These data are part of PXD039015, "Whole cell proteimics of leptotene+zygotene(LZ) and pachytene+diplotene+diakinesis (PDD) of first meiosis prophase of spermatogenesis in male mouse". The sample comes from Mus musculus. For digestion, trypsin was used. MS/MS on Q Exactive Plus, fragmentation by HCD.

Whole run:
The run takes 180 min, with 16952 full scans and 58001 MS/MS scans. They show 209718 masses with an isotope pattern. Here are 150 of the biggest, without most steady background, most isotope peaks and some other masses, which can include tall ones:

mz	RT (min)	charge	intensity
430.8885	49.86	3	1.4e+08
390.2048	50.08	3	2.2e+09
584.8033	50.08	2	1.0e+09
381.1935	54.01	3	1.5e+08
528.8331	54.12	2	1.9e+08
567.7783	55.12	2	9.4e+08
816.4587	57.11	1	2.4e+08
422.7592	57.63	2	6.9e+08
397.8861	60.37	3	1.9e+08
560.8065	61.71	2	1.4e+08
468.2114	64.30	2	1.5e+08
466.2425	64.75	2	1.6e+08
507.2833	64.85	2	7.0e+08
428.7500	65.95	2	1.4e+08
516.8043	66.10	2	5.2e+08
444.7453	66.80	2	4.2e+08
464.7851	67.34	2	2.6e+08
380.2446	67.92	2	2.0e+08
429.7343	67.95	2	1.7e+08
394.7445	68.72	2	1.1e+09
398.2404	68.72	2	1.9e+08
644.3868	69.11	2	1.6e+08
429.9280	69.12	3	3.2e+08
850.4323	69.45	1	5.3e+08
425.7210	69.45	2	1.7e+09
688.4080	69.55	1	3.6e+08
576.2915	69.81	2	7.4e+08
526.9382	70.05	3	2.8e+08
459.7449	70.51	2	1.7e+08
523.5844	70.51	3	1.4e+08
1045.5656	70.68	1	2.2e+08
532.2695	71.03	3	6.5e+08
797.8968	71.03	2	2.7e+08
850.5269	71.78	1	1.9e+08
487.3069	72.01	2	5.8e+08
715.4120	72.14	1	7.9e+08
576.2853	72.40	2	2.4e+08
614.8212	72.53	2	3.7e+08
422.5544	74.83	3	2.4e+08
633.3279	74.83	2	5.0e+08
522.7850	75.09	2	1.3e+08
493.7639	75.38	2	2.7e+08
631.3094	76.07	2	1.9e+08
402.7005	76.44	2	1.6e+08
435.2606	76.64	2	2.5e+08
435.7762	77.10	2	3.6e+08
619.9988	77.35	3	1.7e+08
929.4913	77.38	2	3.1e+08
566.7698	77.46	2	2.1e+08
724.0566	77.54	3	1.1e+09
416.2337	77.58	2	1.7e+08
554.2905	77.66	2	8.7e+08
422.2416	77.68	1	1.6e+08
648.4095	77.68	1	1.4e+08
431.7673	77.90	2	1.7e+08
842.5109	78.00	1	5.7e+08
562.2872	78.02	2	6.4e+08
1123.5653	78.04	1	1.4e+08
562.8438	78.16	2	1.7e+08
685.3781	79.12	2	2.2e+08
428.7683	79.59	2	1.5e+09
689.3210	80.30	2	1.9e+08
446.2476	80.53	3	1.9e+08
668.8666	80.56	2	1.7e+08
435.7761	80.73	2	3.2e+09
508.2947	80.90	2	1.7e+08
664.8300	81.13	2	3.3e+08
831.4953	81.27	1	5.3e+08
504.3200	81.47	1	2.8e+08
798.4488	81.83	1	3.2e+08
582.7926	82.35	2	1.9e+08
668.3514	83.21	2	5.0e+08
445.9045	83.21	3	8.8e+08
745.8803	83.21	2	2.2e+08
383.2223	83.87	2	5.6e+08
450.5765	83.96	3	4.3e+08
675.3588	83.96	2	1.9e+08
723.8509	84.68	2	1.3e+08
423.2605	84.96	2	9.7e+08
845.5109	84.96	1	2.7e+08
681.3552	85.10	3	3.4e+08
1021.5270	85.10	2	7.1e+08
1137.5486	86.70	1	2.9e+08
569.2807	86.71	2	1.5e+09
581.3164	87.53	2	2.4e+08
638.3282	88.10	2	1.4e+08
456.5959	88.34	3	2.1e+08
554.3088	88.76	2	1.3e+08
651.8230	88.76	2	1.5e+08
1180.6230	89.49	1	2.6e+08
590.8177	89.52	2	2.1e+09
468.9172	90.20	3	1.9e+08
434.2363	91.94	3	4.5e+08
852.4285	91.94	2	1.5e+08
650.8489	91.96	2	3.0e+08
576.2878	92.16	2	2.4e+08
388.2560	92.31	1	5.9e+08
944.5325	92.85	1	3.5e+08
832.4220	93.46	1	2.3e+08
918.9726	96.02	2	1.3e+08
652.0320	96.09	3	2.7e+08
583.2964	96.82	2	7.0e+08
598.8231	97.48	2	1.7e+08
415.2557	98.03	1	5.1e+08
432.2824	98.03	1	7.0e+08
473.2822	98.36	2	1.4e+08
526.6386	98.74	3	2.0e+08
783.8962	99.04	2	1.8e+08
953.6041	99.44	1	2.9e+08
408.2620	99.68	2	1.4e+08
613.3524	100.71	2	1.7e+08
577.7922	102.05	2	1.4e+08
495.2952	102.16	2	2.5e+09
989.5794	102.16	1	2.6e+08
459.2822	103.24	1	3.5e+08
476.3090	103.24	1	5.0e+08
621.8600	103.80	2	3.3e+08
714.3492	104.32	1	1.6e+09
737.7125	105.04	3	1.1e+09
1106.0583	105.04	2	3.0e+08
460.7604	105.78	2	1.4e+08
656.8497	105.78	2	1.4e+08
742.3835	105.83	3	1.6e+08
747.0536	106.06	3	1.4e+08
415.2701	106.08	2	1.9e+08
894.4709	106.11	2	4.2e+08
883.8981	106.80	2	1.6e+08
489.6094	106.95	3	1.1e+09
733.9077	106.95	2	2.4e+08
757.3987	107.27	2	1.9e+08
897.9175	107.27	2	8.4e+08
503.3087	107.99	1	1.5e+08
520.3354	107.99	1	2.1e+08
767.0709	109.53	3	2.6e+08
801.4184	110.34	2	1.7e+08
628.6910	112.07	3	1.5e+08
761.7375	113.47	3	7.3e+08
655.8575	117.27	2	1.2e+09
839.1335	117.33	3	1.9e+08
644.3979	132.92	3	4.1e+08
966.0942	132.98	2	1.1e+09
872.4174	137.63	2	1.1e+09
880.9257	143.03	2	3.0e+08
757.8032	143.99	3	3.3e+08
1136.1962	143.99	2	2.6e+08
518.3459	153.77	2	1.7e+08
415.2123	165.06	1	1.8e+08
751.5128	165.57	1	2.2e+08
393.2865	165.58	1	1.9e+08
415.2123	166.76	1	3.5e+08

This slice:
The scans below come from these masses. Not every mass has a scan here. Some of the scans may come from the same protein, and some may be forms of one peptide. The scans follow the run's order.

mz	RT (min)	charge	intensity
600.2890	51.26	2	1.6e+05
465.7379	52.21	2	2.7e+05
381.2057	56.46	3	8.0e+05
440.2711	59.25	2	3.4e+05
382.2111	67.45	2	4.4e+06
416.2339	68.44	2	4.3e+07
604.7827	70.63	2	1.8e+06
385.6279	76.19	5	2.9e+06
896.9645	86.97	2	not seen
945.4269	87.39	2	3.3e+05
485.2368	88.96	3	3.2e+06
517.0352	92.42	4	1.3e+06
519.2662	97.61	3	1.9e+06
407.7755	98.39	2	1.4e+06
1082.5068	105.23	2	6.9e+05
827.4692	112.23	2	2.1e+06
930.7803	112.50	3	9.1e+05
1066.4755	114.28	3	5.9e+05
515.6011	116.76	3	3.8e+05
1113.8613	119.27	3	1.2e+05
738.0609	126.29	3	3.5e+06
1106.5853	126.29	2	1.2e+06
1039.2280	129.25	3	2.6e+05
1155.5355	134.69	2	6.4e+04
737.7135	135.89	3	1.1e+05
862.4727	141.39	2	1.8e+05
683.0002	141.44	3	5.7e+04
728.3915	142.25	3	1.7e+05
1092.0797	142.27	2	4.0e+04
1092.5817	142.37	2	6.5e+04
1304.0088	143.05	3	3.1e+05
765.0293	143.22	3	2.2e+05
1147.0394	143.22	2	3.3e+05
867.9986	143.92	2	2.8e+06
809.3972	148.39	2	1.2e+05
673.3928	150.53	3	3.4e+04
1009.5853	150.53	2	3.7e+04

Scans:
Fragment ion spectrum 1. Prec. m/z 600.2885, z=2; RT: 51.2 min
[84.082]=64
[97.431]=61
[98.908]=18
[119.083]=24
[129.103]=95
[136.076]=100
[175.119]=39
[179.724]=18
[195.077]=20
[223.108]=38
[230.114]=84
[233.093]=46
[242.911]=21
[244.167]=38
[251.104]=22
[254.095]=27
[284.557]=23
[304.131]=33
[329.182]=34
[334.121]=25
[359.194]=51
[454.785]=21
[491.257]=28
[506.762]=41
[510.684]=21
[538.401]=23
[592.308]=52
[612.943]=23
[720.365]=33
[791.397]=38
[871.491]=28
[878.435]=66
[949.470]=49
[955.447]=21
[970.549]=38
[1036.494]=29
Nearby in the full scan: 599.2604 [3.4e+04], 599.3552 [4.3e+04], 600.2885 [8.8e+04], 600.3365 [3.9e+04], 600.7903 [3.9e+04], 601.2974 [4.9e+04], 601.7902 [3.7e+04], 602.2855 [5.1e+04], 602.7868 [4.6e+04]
Best match: YSASAQTGASTR (confidence 0.99)
Source protein: Lysophosphatidic acid receptor 2 (Lpar2, Q9JL06)
Peak labels: immonium Y 136.08 | y1 175.12 | a2 223.11 | int(QT) 230.11 | b2-H2O 233.09 | b2 251.10 | b3-H2O 304.13 | y5 491.26 | y6 592.31 | y7 720.37 | y8 791.40 | y9 878.44 | y10 949.47 | y11 1036.49

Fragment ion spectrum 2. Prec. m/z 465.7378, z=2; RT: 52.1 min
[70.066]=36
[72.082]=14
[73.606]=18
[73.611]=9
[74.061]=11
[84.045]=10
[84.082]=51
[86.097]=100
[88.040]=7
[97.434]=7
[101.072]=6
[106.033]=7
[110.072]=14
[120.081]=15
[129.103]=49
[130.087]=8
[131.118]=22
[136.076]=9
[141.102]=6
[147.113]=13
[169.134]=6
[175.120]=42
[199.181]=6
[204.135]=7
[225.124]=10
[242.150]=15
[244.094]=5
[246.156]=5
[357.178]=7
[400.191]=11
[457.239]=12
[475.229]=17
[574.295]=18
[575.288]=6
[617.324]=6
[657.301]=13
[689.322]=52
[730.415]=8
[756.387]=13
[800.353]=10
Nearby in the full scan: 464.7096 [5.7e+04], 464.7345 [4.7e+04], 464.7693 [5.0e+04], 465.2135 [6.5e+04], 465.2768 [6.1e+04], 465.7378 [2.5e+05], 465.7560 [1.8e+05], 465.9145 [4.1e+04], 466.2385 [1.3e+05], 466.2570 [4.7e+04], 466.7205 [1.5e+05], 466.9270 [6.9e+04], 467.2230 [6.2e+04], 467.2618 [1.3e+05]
Best match: LQDVGNER (confidence 0.85); LQDVANDR (confidence 0.10)
Source protein: Threonine synthase-like 1 (Thnsl1, Q8BH55)
Peak labels (first sequence): immonium V 72.08 | immonium E-H2O 84.05 | immonium L/I 86.10 | immonium D 88.04 | immonium Q 101.07 | y1 175.12 | b2-NH3 225.12 | b2 242.15 | int(QD) 244.09 | b3 357.18 | y3-H2O 400.19 | y4 475.23 | y5 574.30 | y6 689.32 | y7-NH3 800.35

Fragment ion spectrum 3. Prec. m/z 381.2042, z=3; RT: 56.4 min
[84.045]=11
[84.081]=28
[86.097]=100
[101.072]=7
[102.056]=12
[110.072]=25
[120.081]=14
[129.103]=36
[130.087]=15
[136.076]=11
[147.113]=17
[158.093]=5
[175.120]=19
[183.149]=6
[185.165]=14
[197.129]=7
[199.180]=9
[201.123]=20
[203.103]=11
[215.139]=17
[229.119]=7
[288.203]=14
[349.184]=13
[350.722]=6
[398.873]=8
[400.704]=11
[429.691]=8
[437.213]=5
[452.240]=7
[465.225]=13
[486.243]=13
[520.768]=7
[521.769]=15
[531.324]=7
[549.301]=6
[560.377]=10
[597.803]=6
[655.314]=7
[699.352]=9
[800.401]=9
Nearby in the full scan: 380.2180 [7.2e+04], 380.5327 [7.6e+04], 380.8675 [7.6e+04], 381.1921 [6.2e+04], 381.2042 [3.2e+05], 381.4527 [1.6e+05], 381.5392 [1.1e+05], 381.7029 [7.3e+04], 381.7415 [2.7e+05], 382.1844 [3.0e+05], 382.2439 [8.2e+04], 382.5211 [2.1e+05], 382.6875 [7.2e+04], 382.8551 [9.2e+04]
Best match: VEITNVHSSR (confidence 0.99)
Source protein: Tudor domain-containing protein 7 (Tdrd7, Q8K1H1)
Peak labels: immonium E-H2O 84.05 | immonium L/I 86.10 | immonium E 102.06 | immonium H 110.07 | y1-NH3 158.09 | y1 175.12 | int(IT-H2O) 197.13 | a2 201.12 | int(IT) 215.14 | b2 229.12 | y3 349.18 | y7++ 400.70 | y4 486.24 | y9++ 521.77 | y6 699.35 | y7 800.40

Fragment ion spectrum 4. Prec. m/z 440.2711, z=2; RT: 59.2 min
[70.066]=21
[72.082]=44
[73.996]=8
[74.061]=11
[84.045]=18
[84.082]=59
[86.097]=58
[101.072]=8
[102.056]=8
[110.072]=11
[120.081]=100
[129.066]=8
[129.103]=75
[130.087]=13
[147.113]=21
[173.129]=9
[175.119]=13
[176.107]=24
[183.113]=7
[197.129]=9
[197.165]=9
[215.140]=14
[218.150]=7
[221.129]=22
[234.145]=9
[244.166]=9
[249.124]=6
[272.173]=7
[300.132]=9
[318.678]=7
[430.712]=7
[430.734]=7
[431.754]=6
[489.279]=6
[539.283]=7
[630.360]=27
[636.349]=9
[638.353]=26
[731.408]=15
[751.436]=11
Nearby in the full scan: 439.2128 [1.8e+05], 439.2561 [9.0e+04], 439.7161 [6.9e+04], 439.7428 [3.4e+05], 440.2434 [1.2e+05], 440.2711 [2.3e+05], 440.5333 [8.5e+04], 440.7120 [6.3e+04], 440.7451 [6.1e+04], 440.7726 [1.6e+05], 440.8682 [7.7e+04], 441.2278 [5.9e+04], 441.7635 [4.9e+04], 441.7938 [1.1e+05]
Best match: KIVASFSK (confidence 0.98)
Source protein: F-box only protein 21 (Fbxo21, Q8VDH1)
Peak labels: immonium V 72.08 | immonium K-NH3 84.08 | immonium L/I 86.10 | immonium F 120.08 | y1-H2O 129.10 | y1-NH3 130.09 | y1 147.11 | y2 234.15 | prec-NH3++ 431.75 | y5 539.28 | y6 638.35 | y7 751.44

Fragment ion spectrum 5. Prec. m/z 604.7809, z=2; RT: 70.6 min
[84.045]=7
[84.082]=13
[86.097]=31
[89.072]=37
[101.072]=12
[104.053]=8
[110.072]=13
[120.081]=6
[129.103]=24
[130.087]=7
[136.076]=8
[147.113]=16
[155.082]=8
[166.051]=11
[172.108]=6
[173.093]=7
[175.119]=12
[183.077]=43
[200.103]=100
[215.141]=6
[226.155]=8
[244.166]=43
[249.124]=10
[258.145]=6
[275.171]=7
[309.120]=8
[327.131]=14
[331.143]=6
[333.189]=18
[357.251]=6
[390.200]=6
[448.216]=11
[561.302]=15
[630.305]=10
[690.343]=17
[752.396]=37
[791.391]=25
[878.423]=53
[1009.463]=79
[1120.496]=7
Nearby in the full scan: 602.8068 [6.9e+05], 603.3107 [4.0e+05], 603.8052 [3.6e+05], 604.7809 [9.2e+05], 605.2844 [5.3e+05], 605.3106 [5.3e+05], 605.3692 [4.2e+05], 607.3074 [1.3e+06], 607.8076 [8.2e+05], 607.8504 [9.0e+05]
Best match: AQMSTEIDSAR (confidence 0.90)
Source protein: Telomere-associated protein RIF1 (Rif1, Q6PR54)
Peak labels: immonium E-H2O 84.05 | immonium L/I 86.10 | immonium Q 101.07 | immonium M 104.05 | a2 172.11 | y1 175.12 | b2-NH3 183.08 | b2 200.10 | b3 331.14 | y3 333.19 | y4 448.22 | y5 561.30 | y6 690.34 | y7 791.39 | y8 878.42 | y9 1009.46 | y10-NH3 1120.50

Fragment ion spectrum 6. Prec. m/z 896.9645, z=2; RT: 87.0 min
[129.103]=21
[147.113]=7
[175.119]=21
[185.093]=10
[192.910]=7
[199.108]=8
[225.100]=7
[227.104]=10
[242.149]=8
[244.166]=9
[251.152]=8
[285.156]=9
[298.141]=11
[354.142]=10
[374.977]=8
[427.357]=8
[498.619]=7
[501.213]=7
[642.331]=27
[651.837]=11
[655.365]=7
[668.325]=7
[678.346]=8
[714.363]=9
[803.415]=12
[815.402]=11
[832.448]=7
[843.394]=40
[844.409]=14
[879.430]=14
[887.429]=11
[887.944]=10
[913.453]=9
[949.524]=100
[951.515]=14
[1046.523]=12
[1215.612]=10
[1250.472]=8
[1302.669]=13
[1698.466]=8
Best match: AGLTFSHEPPLPQNQR selected as M+1 (confidence 0.90)
Source protein: Protein MON2 homolog (Mon2, Q80TL7)
Peak labels: y1 175.12 | int(EP-CO) 199.11 | int(SH) 225.10 | int(EP) 227.10 | b3 242.15 | int(SHE) 354.14 | int(FSHE) 501.21 | y5 642.33 | y11++ 651.84 | b7 714.36 | a8 815.40 | b8 843.39 | prec-NH3++ 887.94 | y8 949.52 | y10 1215.61 | y11 1302.67

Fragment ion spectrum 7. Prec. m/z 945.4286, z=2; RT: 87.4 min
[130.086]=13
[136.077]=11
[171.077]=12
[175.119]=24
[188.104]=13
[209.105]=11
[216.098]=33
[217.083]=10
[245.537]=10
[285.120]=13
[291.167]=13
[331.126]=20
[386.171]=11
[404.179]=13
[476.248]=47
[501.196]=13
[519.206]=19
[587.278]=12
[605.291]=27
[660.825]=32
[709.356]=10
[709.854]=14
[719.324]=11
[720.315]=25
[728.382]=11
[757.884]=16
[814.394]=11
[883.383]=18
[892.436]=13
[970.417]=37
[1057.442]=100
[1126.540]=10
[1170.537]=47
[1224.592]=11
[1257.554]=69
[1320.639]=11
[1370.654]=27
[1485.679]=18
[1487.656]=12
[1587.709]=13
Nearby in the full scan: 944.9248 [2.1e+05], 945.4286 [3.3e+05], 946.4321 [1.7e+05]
Best match: STNTDLSLSSYDEGQGSK selected as M+1 (confidence 0.99)
Source protein: HIG1 domain family member 1A, mitochondrial (Higd1a, Q9JLR9)
Peak labels: y1-NH3 130.09 | immonium Y 136.08 | b2-H2O 171.08 | int(TN-CO) 188.10 | int(TN) 216.10 | int(TD) 217.08 | b3-H2O 285.12 | y3 291.17 | int(NTD) 331.13 | b4-H2O 386.17 | b4 404.18 | y5 476.25 | b5-H2O 501.20 | b5 519.21 | y6-H2O 587.28 | y6 605.29 | b7 719.32 | y7 720.32 | b8-H2O 814.39 | y8 883.38 | y9 970.42 | y10 1057.44 | y11 1170.54 | y12 1257.55 | y13 1370.65 | y14 1485.68

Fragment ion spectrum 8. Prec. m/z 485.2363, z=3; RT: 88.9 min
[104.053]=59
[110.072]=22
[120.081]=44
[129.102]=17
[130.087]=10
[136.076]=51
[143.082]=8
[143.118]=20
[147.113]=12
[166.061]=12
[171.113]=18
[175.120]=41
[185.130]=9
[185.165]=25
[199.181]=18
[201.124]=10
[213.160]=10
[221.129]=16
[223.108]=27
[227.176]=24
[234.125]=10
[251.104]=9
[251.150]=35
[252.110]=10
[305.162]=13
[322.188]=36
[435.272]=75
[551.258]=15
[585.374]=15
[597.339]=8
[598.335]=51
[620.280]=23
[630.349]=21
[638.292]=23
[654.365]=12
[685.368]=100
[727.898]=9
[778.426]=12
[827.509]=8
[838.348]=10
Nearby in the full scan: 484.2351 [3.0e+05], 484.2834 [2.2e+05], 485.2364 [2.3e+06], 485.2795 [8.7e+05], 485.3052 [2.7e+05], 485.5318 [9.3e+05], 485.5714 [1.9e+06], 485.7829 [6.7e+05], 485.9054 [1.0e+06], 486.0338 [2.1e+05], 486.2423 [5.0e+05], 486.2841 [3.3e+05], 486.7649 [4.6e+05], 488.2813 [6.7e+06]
Best match: IHNGESMSYLFR (confidence 0.99)
Source protein: Phosphoribosyl pyrophosphate synthase-associated protein 2 (Prpsap2, Q8R574)
Peak labels: immonium M 104.05 | immonium H 110.07 | immonium F 120.08 | immonium Y 136.08 | y1 175.12 | int(SY-CO) 223.11 | int(SY) 251.10 | b2 251.15 | int(HN) 252.11 | y2-NH3 305.16 | y2 322.19 | y3 435.27 | b5 551.26 | y4 598.34 | b6-H2O 620.28 | b6 638.29 | y5 685.37 | b8-H2O 838.35

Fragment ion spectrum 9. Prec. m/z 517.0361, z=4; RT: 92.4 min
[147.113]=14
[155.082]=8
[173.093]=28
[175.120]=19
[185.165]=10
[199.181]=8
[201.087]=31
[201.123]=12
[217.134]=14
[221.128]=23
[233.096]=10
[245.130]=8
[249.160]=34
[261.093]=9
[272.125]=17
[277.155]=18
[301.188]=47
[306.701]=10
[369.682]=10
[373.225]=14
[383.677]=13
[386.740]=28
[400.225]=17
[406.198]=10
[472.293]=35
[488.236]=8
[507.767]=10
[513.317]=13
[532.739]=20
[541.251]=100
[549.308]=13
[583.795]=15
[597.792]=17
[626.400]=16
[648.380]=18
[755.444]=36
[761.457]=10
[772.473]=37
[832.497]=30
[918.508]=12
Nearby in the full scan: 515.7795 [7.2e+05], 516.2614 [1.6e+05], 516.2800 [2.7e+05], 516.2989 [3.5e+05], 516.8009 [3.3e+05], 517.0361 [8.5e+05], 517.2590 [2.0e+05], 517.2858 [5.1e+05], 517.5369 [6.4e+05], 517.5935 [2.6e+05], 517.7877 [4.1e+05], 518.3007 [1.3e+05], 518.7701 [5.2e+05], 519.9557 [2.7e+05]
Best match: KAQDEGHLSDIVPFKVPGK (confidence 0.90)
Source protein: Trifunctional enzyme subunit beta, mitochondrial (Hadhb, Q99JY0)
Peak labels: y1 147.11 | y3 301.19 | int(PFK) 373.23 | b7++ 383.68 | y7++ 386.74 | int(VPFK) 472.29 | b10-NH3++ 532.74 | b10++ 541.25 | b11++ 597.79 | y7-NH3 755.44 | y7 772.47

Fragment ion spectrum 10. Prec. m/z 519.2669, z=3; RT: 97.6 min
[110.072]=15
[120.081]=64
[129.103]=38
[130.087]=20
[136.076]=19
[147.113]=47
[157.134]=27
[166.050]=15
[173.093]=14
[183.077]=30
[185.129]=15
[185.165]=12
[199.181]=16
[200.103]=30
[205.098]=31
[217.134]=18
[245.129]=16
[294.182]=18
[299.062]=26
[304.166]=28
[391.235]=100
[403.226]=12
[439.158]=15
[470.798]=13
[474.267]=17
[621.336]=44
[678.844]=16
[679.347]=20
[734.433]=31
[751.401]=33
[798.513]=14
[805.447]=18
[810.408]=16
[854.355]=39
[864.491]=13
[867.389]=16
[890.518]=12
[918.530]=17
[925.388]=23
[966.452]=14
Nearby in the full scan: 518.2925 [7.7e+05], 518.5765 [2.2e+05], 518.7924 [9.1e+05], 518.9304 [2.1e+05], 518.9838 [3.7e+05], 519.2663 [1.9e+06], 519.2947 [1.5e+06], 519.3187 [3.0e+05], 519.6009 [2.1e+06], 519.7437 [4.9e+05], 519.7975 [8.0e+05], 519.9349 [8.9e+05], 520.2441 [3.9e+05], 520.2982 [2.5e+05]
Best match: AQDEGHLSDIVPFK (confidence 0.99)
Source protein: Trifunctional enzyme subunit beta, mitochondrial (Hadhb, Q99JY0)
Peak labels: immonium H 110.07 | immonium F 120.08 | y1-H2O 129.10 | y1-NH3 130.09 | y1 147.11 | b2-NH3 183.08 | b2 200.10 | int(PF-CO) 217.13 | int(PF) 245.13 | y2 294.18 | y3 391.24 | y7++ 403.23 | int(DEGH) 439.16 | y11++ 621.34 | y12++ 678.84 | y12++ M+1 679.35 | y7 805.45 | y8 918.53

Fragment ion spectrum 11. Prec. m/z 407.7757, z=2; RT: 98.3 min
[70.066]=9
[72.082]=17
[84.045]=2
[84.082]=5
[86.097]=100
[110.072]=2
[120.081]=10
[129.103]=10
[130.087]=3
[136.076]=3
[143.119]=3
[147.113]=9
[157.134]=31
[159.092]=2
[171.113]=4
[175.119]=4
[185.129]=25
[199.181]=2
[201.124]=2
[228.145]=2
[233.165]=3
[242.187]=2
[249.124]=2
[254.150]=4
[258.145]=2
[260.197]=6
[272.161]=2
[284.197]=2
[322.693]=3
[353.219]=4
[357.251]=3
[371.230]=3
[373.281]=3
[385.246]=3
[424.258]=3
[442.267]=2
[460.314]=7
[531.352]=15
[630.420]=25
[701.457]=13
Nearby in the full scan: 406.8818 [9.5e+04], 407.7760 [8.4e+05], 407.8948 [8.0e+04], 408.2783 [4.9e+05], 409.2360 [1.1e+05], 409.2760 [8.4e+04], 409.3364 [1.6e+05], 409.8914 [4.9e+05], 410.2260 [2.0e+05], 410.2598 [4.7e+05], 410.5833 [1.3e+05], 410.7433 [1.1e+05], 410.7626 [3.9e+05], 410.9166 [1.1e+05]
Best match: LAVASLLK (confidence 0.99)
Source protein: Protein MON2 homolog (Mon2, Q80TL7)
Peak labels: immonium V 72.08 | immonium K-NH3 84.08 | immonium L/I 86.10 | y1-H2O 129.10 | y1-NH3 130.09 | int(AV-CO) 143.12 | y1 147.11 | a2 157.13 | int(AV) 171.11 | b2 185.13 | int(SL) 201.12 | y2-H2O 242.19 | int(ASL-H2O) 254.15 | int(VAS) 258.15 | y2 260.20 | int(ASL) 272.16 | b3 284.20 | int(VASL) 371.23 | y3 373.28 | int(ASLL) 385.25 | b5-H2O 424.26 | b5 442.27 | y4 460.31 | y5 531.35 | y6 630.42 | y7 701.46

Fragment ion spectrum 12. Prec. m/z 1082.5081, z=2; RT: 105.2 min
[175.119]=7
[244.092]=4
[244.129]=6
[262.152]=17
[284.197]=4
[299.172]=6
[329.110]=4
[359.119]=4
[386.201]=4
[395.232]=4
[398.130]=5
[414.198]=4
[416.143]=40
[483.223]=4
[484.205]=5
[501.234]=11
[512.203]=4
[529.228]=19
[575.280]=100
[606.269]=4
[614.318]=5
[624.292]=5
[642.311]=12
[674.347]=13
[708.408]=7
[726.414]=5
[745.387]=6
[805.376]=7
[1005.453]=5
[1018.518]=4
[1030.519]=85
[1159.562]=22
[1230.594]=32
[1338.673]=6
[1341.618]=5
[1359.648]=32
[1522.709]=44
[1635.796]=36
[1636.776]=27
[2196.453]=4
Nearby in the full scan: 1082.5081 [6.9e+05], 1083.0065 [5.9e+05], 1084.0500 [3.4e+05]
Best match: DDQGILYEAEPTSAVPSESR (confidence 0.99)
Source protein: Serine/threonine-protein kinase VRK3 (Vrk3, Q8K3G5)
Peak labels: y1 175.12 | int(DQ) 244.09 | y2 262.15 | int(GIL) 284.20 | int(QGI) 299.17 | b3 359.12 | b4-H2O 398.13 | int(DQGI) 414.20 | b4 416.14 | a5 501.23 | b5-NH3 512.20 | b5 529.23 | y5 575.28 | a6 614.32 | b6 642.31 | y6 674.35 | y7 745.39 | b7 805.38 | b9 1005.45 | y10 1030.52 | y11 1159.56 | y12 1230.59 | y13-H2O 1341.62 | y13 1359.65 | y14 1522.71 | y15 1635.80

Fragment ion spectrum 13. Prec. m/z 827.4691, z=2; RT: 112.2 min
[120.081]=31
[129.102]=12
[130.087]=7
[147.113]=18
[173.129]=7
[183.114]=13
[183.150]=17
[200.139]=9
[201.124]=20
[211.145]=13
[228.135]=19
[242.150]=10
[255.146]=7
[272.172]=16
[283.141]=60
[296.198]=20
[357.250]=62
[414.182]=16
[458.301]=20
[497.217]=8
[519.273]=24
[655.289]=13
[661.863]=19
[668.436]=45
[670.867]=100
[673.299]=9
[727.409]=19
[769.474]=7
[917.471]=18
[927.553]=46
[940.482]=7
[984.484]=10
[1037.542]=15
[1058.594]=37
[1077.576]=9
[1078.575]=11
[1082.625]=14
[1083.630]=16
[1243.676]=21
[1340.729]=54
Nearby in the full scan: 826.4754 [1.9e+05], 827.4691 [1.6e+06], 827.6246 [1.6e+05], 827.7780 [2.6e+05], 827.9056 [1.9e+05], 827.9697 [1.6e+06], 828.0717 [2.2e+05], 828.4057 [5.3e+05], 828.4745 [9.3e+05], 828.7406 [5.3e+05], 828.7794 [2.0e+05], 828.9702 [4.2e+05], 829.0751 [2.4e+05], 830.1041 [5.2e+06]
Best match: ISLPGQMTGTPITPLK (confidence 0.99)
Source protein: Golgi reassembly-stacking protein 2 (Gorasp2, Q99JX3)
Peak labels: y1-H2O 129.10 | y1-NH3 130.09 | y1 147.11 | a2 173.13 | b2-H2O 183.11 | int(LP-CO) 183.15 | b2 201.12 | int(LP) 211.15 | int(PGQ) 283.14 | b3-H2O 296.20 | y3 357.25 | int(PGQM) 414.18 | y4 458.30 | y13-H2O++ 661.86 | y6 668.44 | y13++ 670.87 | y14++ 727.41 | y9 927.55 | y10 1058.59 | y12 1243.68 | y13 1340.73

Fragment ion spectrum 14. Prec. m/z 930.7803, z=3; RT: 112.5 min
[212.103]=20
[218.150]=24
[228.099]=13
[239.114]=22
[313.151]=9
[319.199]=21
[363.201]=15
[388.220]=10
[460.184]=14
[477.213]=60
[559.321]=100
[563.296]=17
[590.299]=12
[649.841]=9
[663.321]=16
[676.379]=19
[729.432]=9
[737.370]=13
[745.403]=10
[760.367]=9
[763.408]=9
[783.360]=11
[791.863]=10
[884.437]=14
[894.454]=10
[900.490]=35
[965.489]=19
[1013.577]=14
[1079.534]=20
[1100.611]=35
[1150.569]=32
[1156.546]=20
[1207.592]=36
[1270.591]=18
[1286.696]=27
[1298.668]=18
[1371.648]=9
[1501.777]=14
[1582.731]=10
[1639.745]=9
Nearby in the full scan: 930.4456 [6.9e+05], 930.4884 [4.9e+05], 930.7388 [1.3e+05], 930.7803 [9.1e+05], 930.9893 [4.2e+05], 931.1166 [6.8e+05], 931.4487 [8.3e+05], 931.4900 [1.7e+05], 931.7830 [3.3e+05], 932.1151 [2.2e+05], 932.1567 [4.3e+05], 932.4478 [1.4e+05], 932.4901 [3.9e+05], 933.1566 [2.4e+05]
Best match: none found

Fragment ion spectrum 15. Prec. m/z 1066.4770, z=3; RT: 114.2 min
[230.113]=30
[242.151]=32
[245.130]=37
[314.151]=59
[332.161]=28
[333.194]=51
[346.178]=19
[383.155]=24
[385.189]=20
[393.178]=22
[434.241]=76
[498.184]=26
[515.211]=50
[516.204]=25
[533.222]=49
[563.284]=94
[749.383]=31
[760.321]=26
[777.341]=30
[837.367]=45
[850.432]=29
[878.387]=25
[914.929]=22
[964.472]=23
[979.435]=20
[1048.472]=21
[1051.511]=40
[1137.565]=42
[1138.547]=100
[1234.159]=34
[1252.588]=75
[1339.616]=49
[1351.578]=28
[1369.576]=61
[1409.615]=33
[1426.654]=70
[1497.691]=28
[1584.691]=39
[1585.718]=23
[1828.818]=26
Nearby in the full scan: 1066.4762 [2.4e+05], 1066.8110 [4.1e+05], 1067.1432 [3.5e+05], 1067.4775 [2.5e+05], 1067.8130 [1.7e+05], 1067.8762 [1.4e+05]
Best match: QTSTDPFTTSSTDPFSASSNSSNTSVETWK (confidence 0.99)
Source protein: Epidermal growth factor receptor substrate 15 (Eps15, P42567)
Peak labels: b2 230.11 | int(PF) 245.13 | int(PFS-H2O) 314.15 | int(PFS) 332.16 | y2 333.19 | int(PFT) 346.18 | int(FSAS) 393.18 | y3 434.24 | b5-H2O 515.21 | b5-NH3 516.20 | b5 533.22 | y4 563.28 | y6 749.38 | b7-NH3 760.32 | b7 777.34 | y7 850.43 | b8 878.39 | y17++ 914.93 | y8 964.47 | b9 979.44 | b10-H2O 1048.47 | y9 1051.51 | y10 1138.55 | y11 1252.59 | y12 1339.62 | b13-H2O 1351.58 | b13 1369.58 | y13-NH3 1409.62 | y13 1426.65 | y14 1497.69 | y15 1584.69 | y17 1828.82

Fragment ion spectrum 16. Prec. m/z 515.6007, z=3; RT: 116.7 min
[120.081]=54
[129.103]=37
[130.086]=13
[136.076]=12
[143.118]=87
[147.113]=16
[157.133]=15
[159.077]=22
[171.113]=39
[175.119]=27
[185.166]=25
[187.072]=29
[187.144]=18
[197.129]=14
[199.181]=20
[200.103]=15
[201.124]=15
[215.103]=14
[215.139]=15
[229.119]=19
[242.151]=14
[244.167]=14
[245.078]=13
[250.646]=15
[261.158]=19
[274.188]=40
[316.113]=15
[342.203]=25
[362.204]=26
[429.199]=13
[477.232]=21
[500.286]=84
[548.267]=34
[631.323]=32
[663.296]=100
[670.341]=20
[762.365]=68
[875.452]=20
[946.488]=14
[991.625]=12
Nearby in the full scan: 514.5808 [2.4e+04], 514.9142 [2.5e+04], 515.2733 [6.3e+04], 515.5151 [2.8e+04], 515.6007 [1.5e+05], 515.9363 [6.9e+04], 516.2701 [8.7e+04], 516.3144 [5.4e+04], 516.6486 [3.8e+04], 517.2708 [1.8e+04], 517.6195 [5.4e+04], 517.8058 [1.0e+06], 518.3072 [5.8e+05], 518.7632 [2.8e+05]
Best match: GLADELALVDADTNK (confidence 0.99)
Source protein: L-lactate dehydrogenase C chain (Ldhc, P00342)
Peak labels: y1-H2O 129.10 | y1-NH3 130.09 | a2 143.12 | y1 147.11 | int(AD-CO) 159.08 | b2 171.11 | int(AD) 187.07 | int(VD) 215.10 | b3 242.15 | int(DE) 245.08 | y2 261.16 | int(ADE) 316.11 | y3 362.20 | int(LADE) 429.20 | y4 477.23 | y5 548.27 | y6 663.30 | b7 670.34 | y7 762.37 | y8 875.45 | y9 946.49

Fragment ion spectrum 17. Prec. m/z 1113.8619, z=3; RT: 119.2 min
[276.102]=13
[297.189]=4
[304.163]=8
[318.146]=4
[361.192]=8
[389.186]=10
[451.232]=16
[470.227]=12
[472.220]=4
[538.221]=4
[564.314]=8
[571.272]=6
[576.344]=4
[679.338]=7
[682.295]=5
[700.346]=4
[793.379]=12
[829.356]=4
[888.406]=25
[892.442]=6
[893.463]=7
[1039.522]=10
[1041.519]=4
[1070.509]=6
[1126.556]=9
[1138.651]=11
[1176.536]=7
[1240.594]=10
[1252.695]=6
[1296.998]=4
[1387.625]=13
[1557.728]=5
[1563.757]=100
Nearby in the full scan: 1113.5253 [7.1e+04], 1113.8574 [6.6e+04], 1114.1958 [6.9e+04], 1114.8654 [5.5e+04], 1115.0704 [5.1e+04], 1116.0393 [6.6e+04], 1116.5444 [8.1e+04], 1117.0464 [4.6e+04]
Best match: QVFERWMEWQPEEQAWHSYINFELR selected as M+1 (confidence 0.45)
Source protein: Crooked neck-like protein 1 (Crnkl1, P63154), if the peptide is right
Peak labels: y4 564.31 | b13++ 888.41 | y8 1041.52 | y12 1563.76

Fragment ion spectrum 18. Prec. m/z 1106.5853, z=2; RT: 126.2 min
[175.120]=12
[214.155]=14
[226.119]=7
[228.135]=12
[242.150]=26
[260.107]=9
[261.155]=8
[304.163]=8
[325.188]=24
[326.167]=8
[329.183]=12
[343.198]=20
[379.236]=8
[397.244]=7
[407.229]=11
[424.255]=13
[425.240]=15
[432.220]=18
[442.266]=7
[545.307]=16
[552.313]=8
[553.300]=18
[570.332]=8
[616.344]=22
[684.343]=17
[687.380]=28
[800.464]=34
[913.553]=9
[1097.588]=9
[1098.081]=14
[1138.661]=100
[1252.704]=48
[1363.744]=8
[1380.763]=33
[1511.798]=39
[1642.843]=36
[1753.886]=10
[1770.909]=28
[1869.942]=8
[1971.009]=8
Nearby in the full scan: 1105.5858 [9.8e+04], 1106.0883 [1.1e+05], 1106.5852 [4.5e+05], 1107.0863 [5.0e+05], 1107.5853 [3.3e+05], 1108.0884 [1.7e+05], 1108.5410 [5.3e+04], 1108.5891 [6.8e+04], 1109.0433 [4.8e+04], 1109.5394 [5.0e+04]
Best match: QLTVQMMQNPQILAALQER (confidence 0.99)
Source protein: Nucleosome assembly protein 1-like 1 (Nap1l1, P28656)
Peak labels: y1 175.12 | a2 214.16 | int(PQ) 226.12 | int(VQ) 228.14 | b2 242.15 | int(QM) 260.11 | y2 304.16 | b3-H2O 325.19 | b3-NH3 326.17 | int(TVQ) 329.18 | b3 343.20 | b4-H2O 424.26 | b4-NH3 425.24 | y3 432.22 | b4 442.27 | y4 545.31 | b5-H2O 552.31 | b5-NH3 553.30 | b5 570.33 | y5 616.34 | b6-NH3 684.34 | y6 687.38 | y7 800.46 | y8 913.55 | prec-H2O++ 1097.59 | prec-NH3++ 1098.08 | y10 1138.66 | y11 1252.70 | y12-NH3 1363.74 | y12 1380.76 | y13 1511.80 | y14 1642.84 | y15-NH3 1753.89 | y15 1770.91 | y17 1971.01

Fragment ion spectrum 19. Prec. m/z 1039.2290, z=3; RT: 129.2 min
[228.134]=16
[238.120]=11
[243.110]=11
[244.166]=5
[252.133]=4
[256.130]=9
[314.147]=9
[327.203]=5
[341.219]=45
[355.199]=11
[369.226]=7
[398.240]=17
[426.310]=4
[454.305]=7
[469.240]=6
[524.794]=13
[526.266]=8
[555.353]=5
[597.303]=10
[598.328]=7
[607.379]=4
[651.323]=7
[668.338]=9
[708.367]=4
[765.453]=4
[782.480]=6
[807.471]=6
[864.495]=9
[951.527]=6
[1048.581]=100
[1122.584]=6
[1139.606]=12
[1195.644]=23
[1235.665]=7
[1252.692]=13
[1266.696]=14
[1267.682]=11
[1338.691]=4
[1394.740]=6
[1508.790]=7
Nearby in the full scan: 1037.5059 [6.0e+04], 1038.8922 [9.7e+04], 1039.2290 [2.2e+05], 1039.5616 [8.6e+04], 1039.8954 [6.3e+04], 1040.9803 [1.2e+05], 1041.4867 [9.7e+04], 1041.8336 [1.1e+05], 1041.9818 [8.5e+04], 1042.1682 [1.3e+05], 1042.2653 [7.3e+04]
Best match: LNLITQVDNGALPSAVNGAAFPSGPALQGPPK selected as M+1 (confidence 0.98)
Source protein: Tesmin (Tesmin, Q9WTJ6)
Peak labels: b2 228.13 | int(PSA-H2O) 238.12 | int(NGA) 243.11 | y2 244.17 | int(GPP) 252.13 | int(PSA) 256.13 | int(NGAA) 314.15 | b3 341.22 | int(PSAV) 355.20 | y4 398.24 | a4 426.31 | b4 454.31 | int(PSAVN) 469.24 | y11++ 524.79 | int(PSAVNG) 526.27 | b5 555.35 | y12++ 598.33 | b7-NH3 765.45 | b7 782.48 | y8 807.47 | y9 864.50 | y10 951.53 | y11 1048.58 | b11-NH3 1122.58 | b11 1139.61 | y12 1195.64 | b12-NH3 1235.67 | b12 1252.69 | y13 1266.70 | y15 1394.74 | y16 1508.79

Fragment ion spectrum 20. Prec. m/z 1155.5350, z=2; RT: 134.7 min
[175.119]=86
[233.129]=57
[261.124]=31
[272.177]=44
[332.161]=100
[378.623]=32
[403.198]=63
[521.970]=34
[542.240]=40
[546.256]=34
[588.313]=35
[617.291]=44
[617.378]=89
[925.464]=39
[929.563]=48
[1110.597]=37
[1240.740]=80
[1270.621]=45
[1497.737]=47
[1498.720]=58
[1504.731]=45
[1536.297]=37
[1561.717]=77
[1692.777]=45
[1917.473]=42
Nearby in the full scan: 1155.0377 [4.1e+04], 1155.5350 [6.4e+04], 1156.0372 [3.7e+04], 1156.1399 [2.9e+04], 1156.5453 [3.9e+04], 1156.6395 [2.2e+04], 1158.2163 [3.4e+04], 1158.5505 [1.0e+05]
Best match: DVPYAAMGGLTGFSSLAEGYM(+15.99)R selected as M+1 (confidence 0.90)
Source protein: Protein FAM221A (Fam221a, Q8C790)
Peak labels: y1 175.12 | int(PYA) 332.16 | int(PYAA) 403.20 | y4 542.24 | b5 546.26 | b6 617.29 | y15-CH4SO 1497.74 | y16 1692.78

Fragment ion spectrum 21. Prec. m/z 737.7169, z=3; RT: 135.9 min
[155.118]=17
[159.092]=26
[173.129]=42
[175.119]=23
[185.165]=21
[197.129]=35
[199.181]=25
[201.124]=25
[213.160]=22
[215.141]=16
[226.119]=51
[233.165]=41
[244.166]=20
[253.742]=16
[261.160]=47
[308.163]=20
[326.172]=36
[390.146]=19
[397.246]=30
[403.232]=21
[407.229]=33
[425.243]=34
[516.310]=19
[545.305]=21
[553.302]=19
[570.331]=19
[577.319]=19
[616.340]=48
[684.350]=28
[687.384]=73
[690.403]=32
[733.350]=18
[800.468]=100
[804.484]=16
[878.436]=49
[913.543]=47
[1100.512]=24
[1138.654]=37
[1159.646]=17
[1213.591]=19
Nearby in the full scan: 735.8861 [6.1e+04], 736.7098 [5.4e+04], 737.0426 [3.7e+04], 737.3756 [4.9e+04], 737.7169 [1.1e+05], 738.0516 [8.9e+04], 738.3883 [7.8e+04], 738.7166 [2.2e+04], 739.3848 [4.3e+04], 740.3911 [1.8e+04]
Compared with scan 18, this peptide measures about 1.03 Da lighter. Shared peaks include scan 18's y1, y4, y5, y6, y7, y8 and y10.
Best match: (-17.03)-QLTVQMM(+15.99)QNPQILAALQER (confidence 0.80); (-17.03)-QLTVQM(+15.99)MQNPQILAALQER (confidence 0.15)
Source protein: Nucleosome assembly protein 1-like 1 (Nap1l1, P28656)
Peak labels (first sequence): int(TV-CO) 173.13 | y1 175.12 | a2 197.13 | int(TV) 201.12 | int(LT) 215.14 | int(PQ) 226.12 | b3-H2O 308.16 | b3 326.17 | int(M(+15.99)QN) 390.15 | a4 397.25 | b4-H2O 407.23 | b4 425.24 | y4 545.31 | b5 553.30 | y5 616.34 | b6 684.35 | y6 687.38 | y7 800.47 | y8 913.54 | y10 1138.65

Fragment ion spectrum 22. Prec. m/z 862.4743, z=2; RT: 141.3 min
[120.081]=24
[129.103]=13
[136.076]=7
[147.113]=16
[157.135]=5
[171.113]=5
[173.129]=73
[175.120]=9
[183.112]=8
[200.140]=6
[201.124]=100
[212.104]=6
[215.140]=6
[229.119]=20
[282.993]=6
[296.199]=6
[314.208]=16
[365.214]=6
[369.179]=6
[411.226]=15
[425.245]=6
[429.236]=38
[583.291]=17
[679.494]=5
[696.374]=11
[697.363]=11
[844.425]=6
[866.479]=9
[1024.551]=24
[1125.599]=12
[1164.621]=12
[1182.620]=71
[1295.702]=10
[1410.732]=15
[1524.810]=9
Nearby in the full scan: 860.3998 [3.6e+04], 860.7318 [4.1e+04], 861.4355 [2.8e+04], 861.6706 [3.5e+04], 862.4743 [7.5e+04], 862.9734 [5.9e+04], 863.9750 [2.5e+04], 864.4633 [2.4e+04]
Best match: TVLDIGTGTGILSMFAK (confidence 0.99)
Source protein: Protein arginine N-methyltransferase 9 (Prmt9, Q3U3W5)
Peak labels: immonium F 120.08 | y1-H2O 129.10 | y1 147.11 | int(IG) 171.11 | a2 173.13 | b2-H2O 183.11 | y2-H2O 200.14 | b2 201.12 | int(LD) 229.12 | b3-H2O 296.20 | b3 314.21 | b4-H2O 411.23 | b4 429.24 | y5 583.29 | y6 696.37 | y14-NH3++ 697.36 | y8 866.48 | y10 1024.55 | y11 1125.60 | y12 1182.62 | y13 1295.70 | y14 1410.73

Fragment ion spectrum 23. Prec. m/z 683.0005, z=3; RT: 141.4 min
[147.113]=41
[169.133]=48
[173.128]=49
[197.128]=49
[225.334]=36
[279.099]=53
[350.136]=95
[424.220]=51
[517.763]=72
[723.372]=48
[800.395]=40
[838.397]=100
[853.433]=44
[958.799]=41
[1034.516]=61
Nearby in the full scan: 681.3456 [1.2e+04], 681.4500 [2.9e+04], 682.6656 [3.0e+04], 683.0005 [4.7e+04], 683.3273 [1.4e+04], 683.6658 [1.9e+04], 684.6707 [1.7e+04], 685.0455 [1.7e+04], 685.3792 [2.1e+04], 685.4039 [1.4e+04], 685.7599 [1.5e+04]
Best match: YDAIFDSLSPVDGFLSGDK selected as M+1 (confidence 0.90)
Source protein: Epidermal growth factor receptor substrate 15 (Eps15, P42567)
Peak labels: y1 147.11 | int(PV-CO) 169.13 | int(PV) 197.13 | b2 279.10 | b3 350.14 | y10++ 517.76 | y7 723.37 | y8 838.40 | y10 1034.52

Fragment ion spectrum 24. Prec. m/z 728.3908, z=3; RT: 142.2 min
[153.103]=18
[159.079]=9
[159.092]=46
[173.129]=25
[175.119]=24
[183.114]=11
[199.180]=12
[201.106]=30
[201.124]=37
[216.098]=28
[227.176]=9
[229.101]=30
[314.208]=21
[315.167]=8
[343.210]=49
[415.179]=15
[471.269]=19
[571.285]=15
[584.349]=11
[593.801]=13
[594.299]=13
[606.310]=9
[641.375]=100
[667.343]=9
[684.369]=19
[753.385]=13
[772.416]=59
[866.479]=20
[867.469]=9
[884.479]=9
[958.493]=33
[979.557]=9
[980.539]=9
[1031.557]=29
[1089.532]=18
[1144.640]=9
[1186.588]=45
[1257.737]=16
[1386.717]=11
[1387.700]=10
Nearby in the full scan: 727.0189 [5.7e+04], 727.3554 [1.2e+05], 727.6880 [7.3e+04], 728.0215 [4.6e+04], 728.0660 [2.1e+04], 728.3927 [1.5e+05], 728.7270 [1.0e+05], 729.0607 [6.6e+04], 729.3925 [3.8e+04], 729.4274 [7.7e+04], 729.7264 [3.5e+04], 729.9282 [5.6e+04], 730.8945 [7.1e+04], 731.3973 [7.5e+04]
Best match: SQVQQLISLPMWMGLQPAR (confidence 0.99)
Source protein: RNA helicase aquarius (Aqr, Q8CFQ3)
Peak labels: immonium W 159.09 | int(IS-CO) 173.13 | y1 175.12 | int(IS-H2O) 183.11 | int(LI-CO) 199.18 | int(PM-CO) 201.11 | int(IS) 201.12 | b2 216.10 | int(LI) 227.18 | int(PM) 229.10 | int(LIS) 314.21 | b3 315.17 | y3 343.21 | int(PMW) 415.18 | y4 471.27 | b5 571.29 | y5 584.35 | y10++ 593.80 | y10++ M+1 594.30 | y6 641.38 | b6-NH3 667.34 | b6 684.37 | y7 772.42 | b8-H2O 866.48 | b8 884.48 | y8 958.49 | b9-H2O 979.56 | b9-NH3 980.54 | y9 1089.53 | y10 1186.59 | y12 1386.72

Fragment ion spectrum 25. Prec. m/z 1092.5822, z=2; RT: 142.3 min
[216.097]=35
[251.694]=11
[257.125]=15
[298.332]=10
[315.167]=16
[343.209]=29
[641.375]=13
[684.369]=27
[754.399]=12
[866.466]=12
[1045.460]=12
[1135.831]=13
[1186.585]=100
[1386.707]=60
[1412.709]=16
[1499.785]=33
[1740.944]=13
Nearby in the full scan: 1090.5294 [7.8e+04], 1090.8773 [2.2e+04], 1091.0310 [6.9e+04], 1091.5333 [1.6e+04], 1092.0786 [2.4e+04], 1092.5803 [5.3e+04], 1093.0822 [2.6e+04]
Best match: SQVQQLISLPMWMGLQPAR selected as M+1 (confidence 0.90)
Source protein: RNA helicase aquarius (Aqr, Q8CFQ3)
Peak labels: b2 216.10 | int(QQ) 257.13 | b3 315.17 | y3 343.21 | y6 641.38 | b6 684.37 | b8-H2O 866.47 | y10 1186.59 | y12 1386.71 | y13 1499.79 | y15 1740.94

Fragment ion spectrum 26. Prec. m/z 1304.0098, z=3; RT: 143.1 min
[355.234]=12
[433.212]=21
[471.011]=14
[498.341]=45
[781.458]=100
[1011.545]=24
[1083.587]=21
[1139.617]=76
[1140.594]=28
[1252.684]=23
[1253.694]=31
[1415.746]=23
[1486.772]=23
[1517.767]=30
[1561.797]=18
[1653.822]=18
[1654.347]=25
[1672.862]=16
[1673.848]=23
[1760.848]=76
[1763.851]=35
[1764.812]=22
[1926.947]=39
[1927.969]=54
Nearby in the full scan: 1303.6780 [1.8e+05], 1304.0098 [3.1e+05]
Best match: VFADGLALSPAGGAADRDELPVLADAYLGATEPGEPLLR selected as M+2 (confidence 0.90)
Source protein: Tesmin (Tesmin, Q9WTJ6)
Peak labels: int(GLAL) 355.23 | b4 433.21 | y4 498.34 | y7 781.46 | y9 1011.55 | y11 1139.62 | y12 1252.68 | y12 M+1 1253.69 | y13 1415.75 | y14 1486.77 | y30++ 1517.77 | y16 1672.86 | b20 1926.95

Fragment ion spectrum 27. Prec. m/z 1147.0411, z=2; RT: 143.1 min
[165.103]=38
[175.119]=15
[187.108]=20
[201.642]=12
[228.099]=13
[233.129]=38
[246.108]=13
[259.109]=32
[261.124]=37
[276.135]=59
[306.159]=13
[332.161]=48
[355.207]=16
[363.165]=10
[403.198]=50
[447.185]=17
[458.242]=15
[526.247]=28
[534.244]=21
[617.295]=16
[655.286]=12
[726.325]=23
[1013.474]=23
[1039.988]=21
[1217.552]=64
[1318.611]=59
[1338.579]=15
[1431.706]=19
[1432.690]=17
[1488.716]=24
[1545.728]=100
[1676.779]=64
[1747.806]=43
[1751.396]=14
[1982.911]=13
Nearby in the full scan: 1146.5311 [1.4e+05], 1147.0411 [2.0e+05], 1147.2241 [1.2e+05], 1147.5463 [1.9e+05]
Best match: DVPYAAMGGLTGFSSLAEGYMR (confidence 0.99)
Source protein: Protein FAM221A (Fam221a, Q8C790)
Peak labels: y1 175.12 | a2 187.11 | int(PY-CO) 233.13 | int(PY) 261.12 | y2 306.16 | int(PYA) 332.16 | int(PYAA) 403.20 | y4 526.25 | b6 617.30 | y5 655.29 | y6 726.33 | y9 1013.47 | y20++ 1039.99 | y11 1217.55 | y12 1318.61 | y13 1431.71 | y14 1488.72 | y15 1545.73 | y16 1676.78 | y17 1747.81

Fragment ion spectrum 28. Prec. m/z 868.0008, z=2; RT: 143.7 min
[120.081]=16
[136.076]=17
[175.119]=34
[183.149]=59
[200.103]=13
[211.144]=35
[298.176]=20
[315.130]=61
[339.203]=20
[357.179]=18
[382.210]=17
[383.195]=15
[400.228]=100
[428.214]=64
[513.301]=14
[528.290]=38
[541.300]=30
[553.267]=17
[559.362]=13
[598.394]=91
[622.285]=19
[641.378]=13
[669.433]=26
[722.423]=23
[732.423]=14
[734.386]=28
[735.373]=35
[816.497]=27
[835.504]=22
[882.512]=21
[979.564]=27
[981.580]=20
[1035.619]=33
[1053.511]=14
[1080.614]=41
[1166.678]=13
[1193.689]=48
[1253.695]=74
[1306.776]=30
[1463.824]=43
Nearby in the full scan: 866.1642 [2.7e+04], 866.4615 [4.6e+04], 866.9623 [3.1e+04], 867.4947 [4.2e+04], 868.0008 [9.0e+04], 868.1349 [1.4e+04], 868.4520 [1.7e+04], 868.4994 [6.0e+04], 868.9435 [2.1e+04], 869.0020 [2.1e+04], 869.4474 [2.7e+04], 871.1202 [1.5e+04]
Best match: TGIPISMSLLYLTVAR (confidence 0.98)
Source protein: F-box only protein 21 (Fbxo21, Q8VDH1)
Peak labels: immonium Y 136.08 | y1 175.12 | int(PIS) 298.18 | y5 559.36 | y6 722.42 | y13++ 732.42 | y7 835.50 | y9 1035.62 | y10 1166.68 | y11 1253.70 | y13 1463.82
Further peaks fit a co-eluting peptide: AGADIIITYFAPQLLK (2+), giving b3 200.10 | b4 315.13 | b5 428.21 | b6 541.30 | y5 598.39 | y6 669.43 | y7 816.50 | y8 979.56 | y9 1080.61 | y10 1193.69 | y11 1306.78

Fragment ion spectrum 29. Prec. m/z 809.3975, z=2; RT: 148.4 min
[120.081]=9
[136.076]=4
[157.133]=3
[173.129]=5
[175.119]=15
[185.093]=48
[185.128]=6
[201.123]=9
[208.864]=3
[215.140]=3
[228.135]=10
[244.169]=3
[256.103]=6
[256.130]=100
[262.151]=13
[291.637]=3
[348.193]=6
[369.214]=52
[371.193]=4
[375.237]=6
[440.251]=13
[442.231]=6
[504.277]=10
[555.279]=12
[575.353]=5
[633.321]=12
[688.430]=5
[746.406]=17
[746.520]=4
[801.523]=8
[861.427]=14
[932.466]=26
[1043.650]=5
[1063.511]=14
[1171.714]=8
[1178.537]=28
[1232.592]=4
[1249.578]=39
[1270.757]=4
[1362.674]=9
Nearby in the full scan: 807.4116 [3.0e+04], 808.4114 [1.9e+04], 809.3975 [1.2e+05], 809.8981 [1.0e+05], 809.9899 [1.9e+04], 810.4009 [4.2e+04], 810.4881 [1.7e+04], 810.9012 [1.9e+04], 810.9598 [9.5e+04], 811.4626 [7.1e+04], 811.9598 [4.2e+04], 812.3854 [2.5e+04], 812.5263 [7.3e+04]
Best match: (+42.01)-AAALADMADLEELSR (confidence 0.99)
Source protein: Zinc finger protein AEBP2 (Aebp2, Q9Z248)
Peak labels: int(AL-CO) 157.13 | int(LS-CO) 173.13 | y1 175.12 | b2 185.09 | int(AL) 185.13 | int(LS) 201.12 | a3 228.14 | b3 256.13 | y2 262.15 | b4 369.21 | int(ALAD) 371.19 | y3 375.24 | b5 440.25 | y4 504.28 | b6 555.28 | y5 633.32 | y6 746.41 | y7 861.43 | y8 932.47 | y9 1063.51 | y10 1178.54 | y11 1249.58

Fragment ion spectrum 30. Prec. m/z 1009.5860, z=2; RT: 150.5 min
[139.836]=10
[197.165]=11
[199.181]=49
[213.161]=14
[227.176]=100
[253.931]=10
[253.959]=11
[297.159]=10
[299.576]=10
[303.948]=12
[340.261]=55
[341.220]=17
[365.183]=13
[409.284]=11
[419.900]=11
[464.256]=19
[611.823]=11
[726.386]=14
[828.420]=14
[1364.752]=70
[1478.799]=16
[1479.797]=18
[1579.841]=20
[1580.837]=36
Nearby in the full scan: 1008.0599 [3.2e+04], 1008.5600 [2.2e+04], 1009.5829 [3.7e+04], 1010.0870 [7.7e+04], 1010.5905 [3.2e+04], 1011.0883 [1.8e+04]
Best match: IIIVTNPVDILTYVVW(+31.99)K (confidence 0.90)
Source protein: L-lactate dehydrogenase C chain (Ldhc, P00342)
Peak labels: a2 199.18 | int(IV) 213.16 | b2 227.18 | b3 340.26 | y2 365.18 | y3 464.26 | y5 726.39 | y11 1364.75 | y12 1478.80 | y12 M+1 1479.80 | y13 1579.84 | y13 M+1 1580.84

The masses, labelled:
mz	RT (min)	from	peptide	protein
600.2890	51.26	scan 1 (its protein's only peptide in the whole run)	YSASAQTGASTR	Lpar2 (rests on one peptide)
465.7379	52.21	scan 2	LQDVGNER	Thnsl1
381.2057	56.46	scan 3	VEITNVHSSR	Tdrd7
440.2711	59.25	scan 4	KIVASFSK	Fbxo21
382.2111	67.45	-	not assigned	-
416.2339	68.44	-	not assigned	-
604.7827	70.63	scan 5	AQMSTEIDSAR	Rif1
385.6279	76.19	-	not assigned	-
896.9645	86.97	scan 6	AGLTFSHEPPLPQNQR selected as M+1	Mon2
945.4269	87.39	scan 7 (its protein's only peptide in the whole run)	STNTDLSLSSYDEGQGSK selected as M+1	Higd1a (rests on one peptide)
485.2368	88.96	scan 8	IHNGESMSYLFR	Prpsap2
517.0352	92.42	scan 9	KAQDEGHLSDIVPFKVPGK	Hadhb
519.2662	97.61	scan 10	AQDEGHLSDIVPFK	Hadhb
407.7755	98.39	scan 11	LAVASLLK	Mon2
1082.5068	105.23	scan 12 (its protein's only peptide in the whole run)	DDQGILYEAEPTSAVPSESR	Vrk3 (rests on one peptide)
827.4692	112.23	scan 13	ISLPGQMTGTPITPLK	Gorasp2
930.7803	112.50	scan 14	not assigned	-
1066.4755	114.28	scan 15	QTSTDPFTTSSTDPFSASSNSSNTSVETWK	Eps15
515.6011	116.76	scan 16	GLADELALVDADTNK	Ldhc
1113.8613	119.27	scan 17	QVFERWMEWQPEEQAWHSYINFELR selected as M+1 (only a guess)	Crnkl1, if the peptide is right
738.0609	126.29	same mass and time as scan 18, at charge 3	QLTVQMMQNPQILAALQER	Nap1l1
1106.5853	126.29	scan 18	QLTVQMMQNPQILAALQER	Nap1l1
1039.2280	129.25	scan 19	LNLITQVDNGALPSAVNGAAFPSGPALQGPPK selected as M+1	Tesmin
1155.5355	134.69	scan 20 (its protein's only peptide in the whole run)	DVPYAAMGGLTGFSSLAEGYM(+15.99)R selected as M+1	Fam221a (rests on one peptide)
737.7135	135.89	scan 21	(-17.03)-QLTVQMM(+15.99)QNPQILAALQER (site uncertain)	Nap1l1
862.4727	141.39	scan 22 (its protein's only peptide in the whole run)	TVLDIGTGTGILSMFAK	Prmt9 (rests on one peptide)
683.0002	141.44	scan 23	YDAIFDSLSPVDGFLSGDK selected as M+1	Eps15
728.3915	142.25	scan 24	SQVQQLISLPMWMGLQPAR	Aqr
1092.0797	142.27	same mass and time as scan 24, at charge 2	SQVQQLISLPMWMGLQPAR	Aqr
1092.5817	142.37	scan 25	SQVQQLISLPMWMGLQPAR selected as M+1	Aqr
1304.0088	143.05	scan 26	VFADGLALSPAGGAADRDELPVLADAYLGATEPGEPLLR selected as M+2	Tesmin
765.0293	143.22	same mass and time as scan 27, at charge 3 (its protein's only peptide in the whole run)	DVPYAAMGGLTGFSSLAEGYMR	Fam221a (rests on one peptide)
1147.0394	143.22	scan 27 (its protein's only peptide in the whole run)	DVPYAAMGGLTGFSSLAEGYMR	Fam221a (rests on one peptide)
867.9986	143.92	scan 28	TGIPISMSLLYLTVAR	Fbxo21
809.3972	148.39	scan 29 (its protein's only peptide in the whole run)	(+42.01)-AAALADMADLEELSR	Aebp2 (rests on one peptide)
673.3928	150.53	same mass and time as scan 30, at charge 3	IIIVTNPVDILTYVVW(+31.99)K	Ldhc
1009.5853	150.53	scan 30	IIIVTNPVDILTYVVW(+31.99)K	Ldhc

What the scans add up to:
- Scans 4 and 28: 2 peptides of F-box only protein 21 (Fbxo21, Q8VDH1). These scans cover residues 112-119 and 298-313 of its 627 residues.
- Scans 6 and 11: 2 peptides of Protein MON2 homolog (Mon2, Q80TL7). These scans cover residues 843-858 and 1459-1466 of its 1715 residues.
- Scans 9 and 10: 2 peptides of Trifunctional enzyme subunit beta, mitochondrial (Hadhb, Q99JY0). These scans cover residues 255-273 of its 475 residues.
- Scans 15 and 23: 2 peptides of Epidermal growth factor receptor substrate 15 (Eps15, P42567). These scans cover residues 132-150 and 661-690 of its 897 residues.
- Scans 16 and 30: 2 peptides of L-lactate dehydrogenase C chain (Ldhc, P00342). These scans cover residues 43-57 and 133-149 of its 332 residues.
- Scans 19 and 26: 2 peptides of Tesmin (Tesmin, Q9WTJ6). These scans cover residues 26-64 and 241-272 of its 475 residues.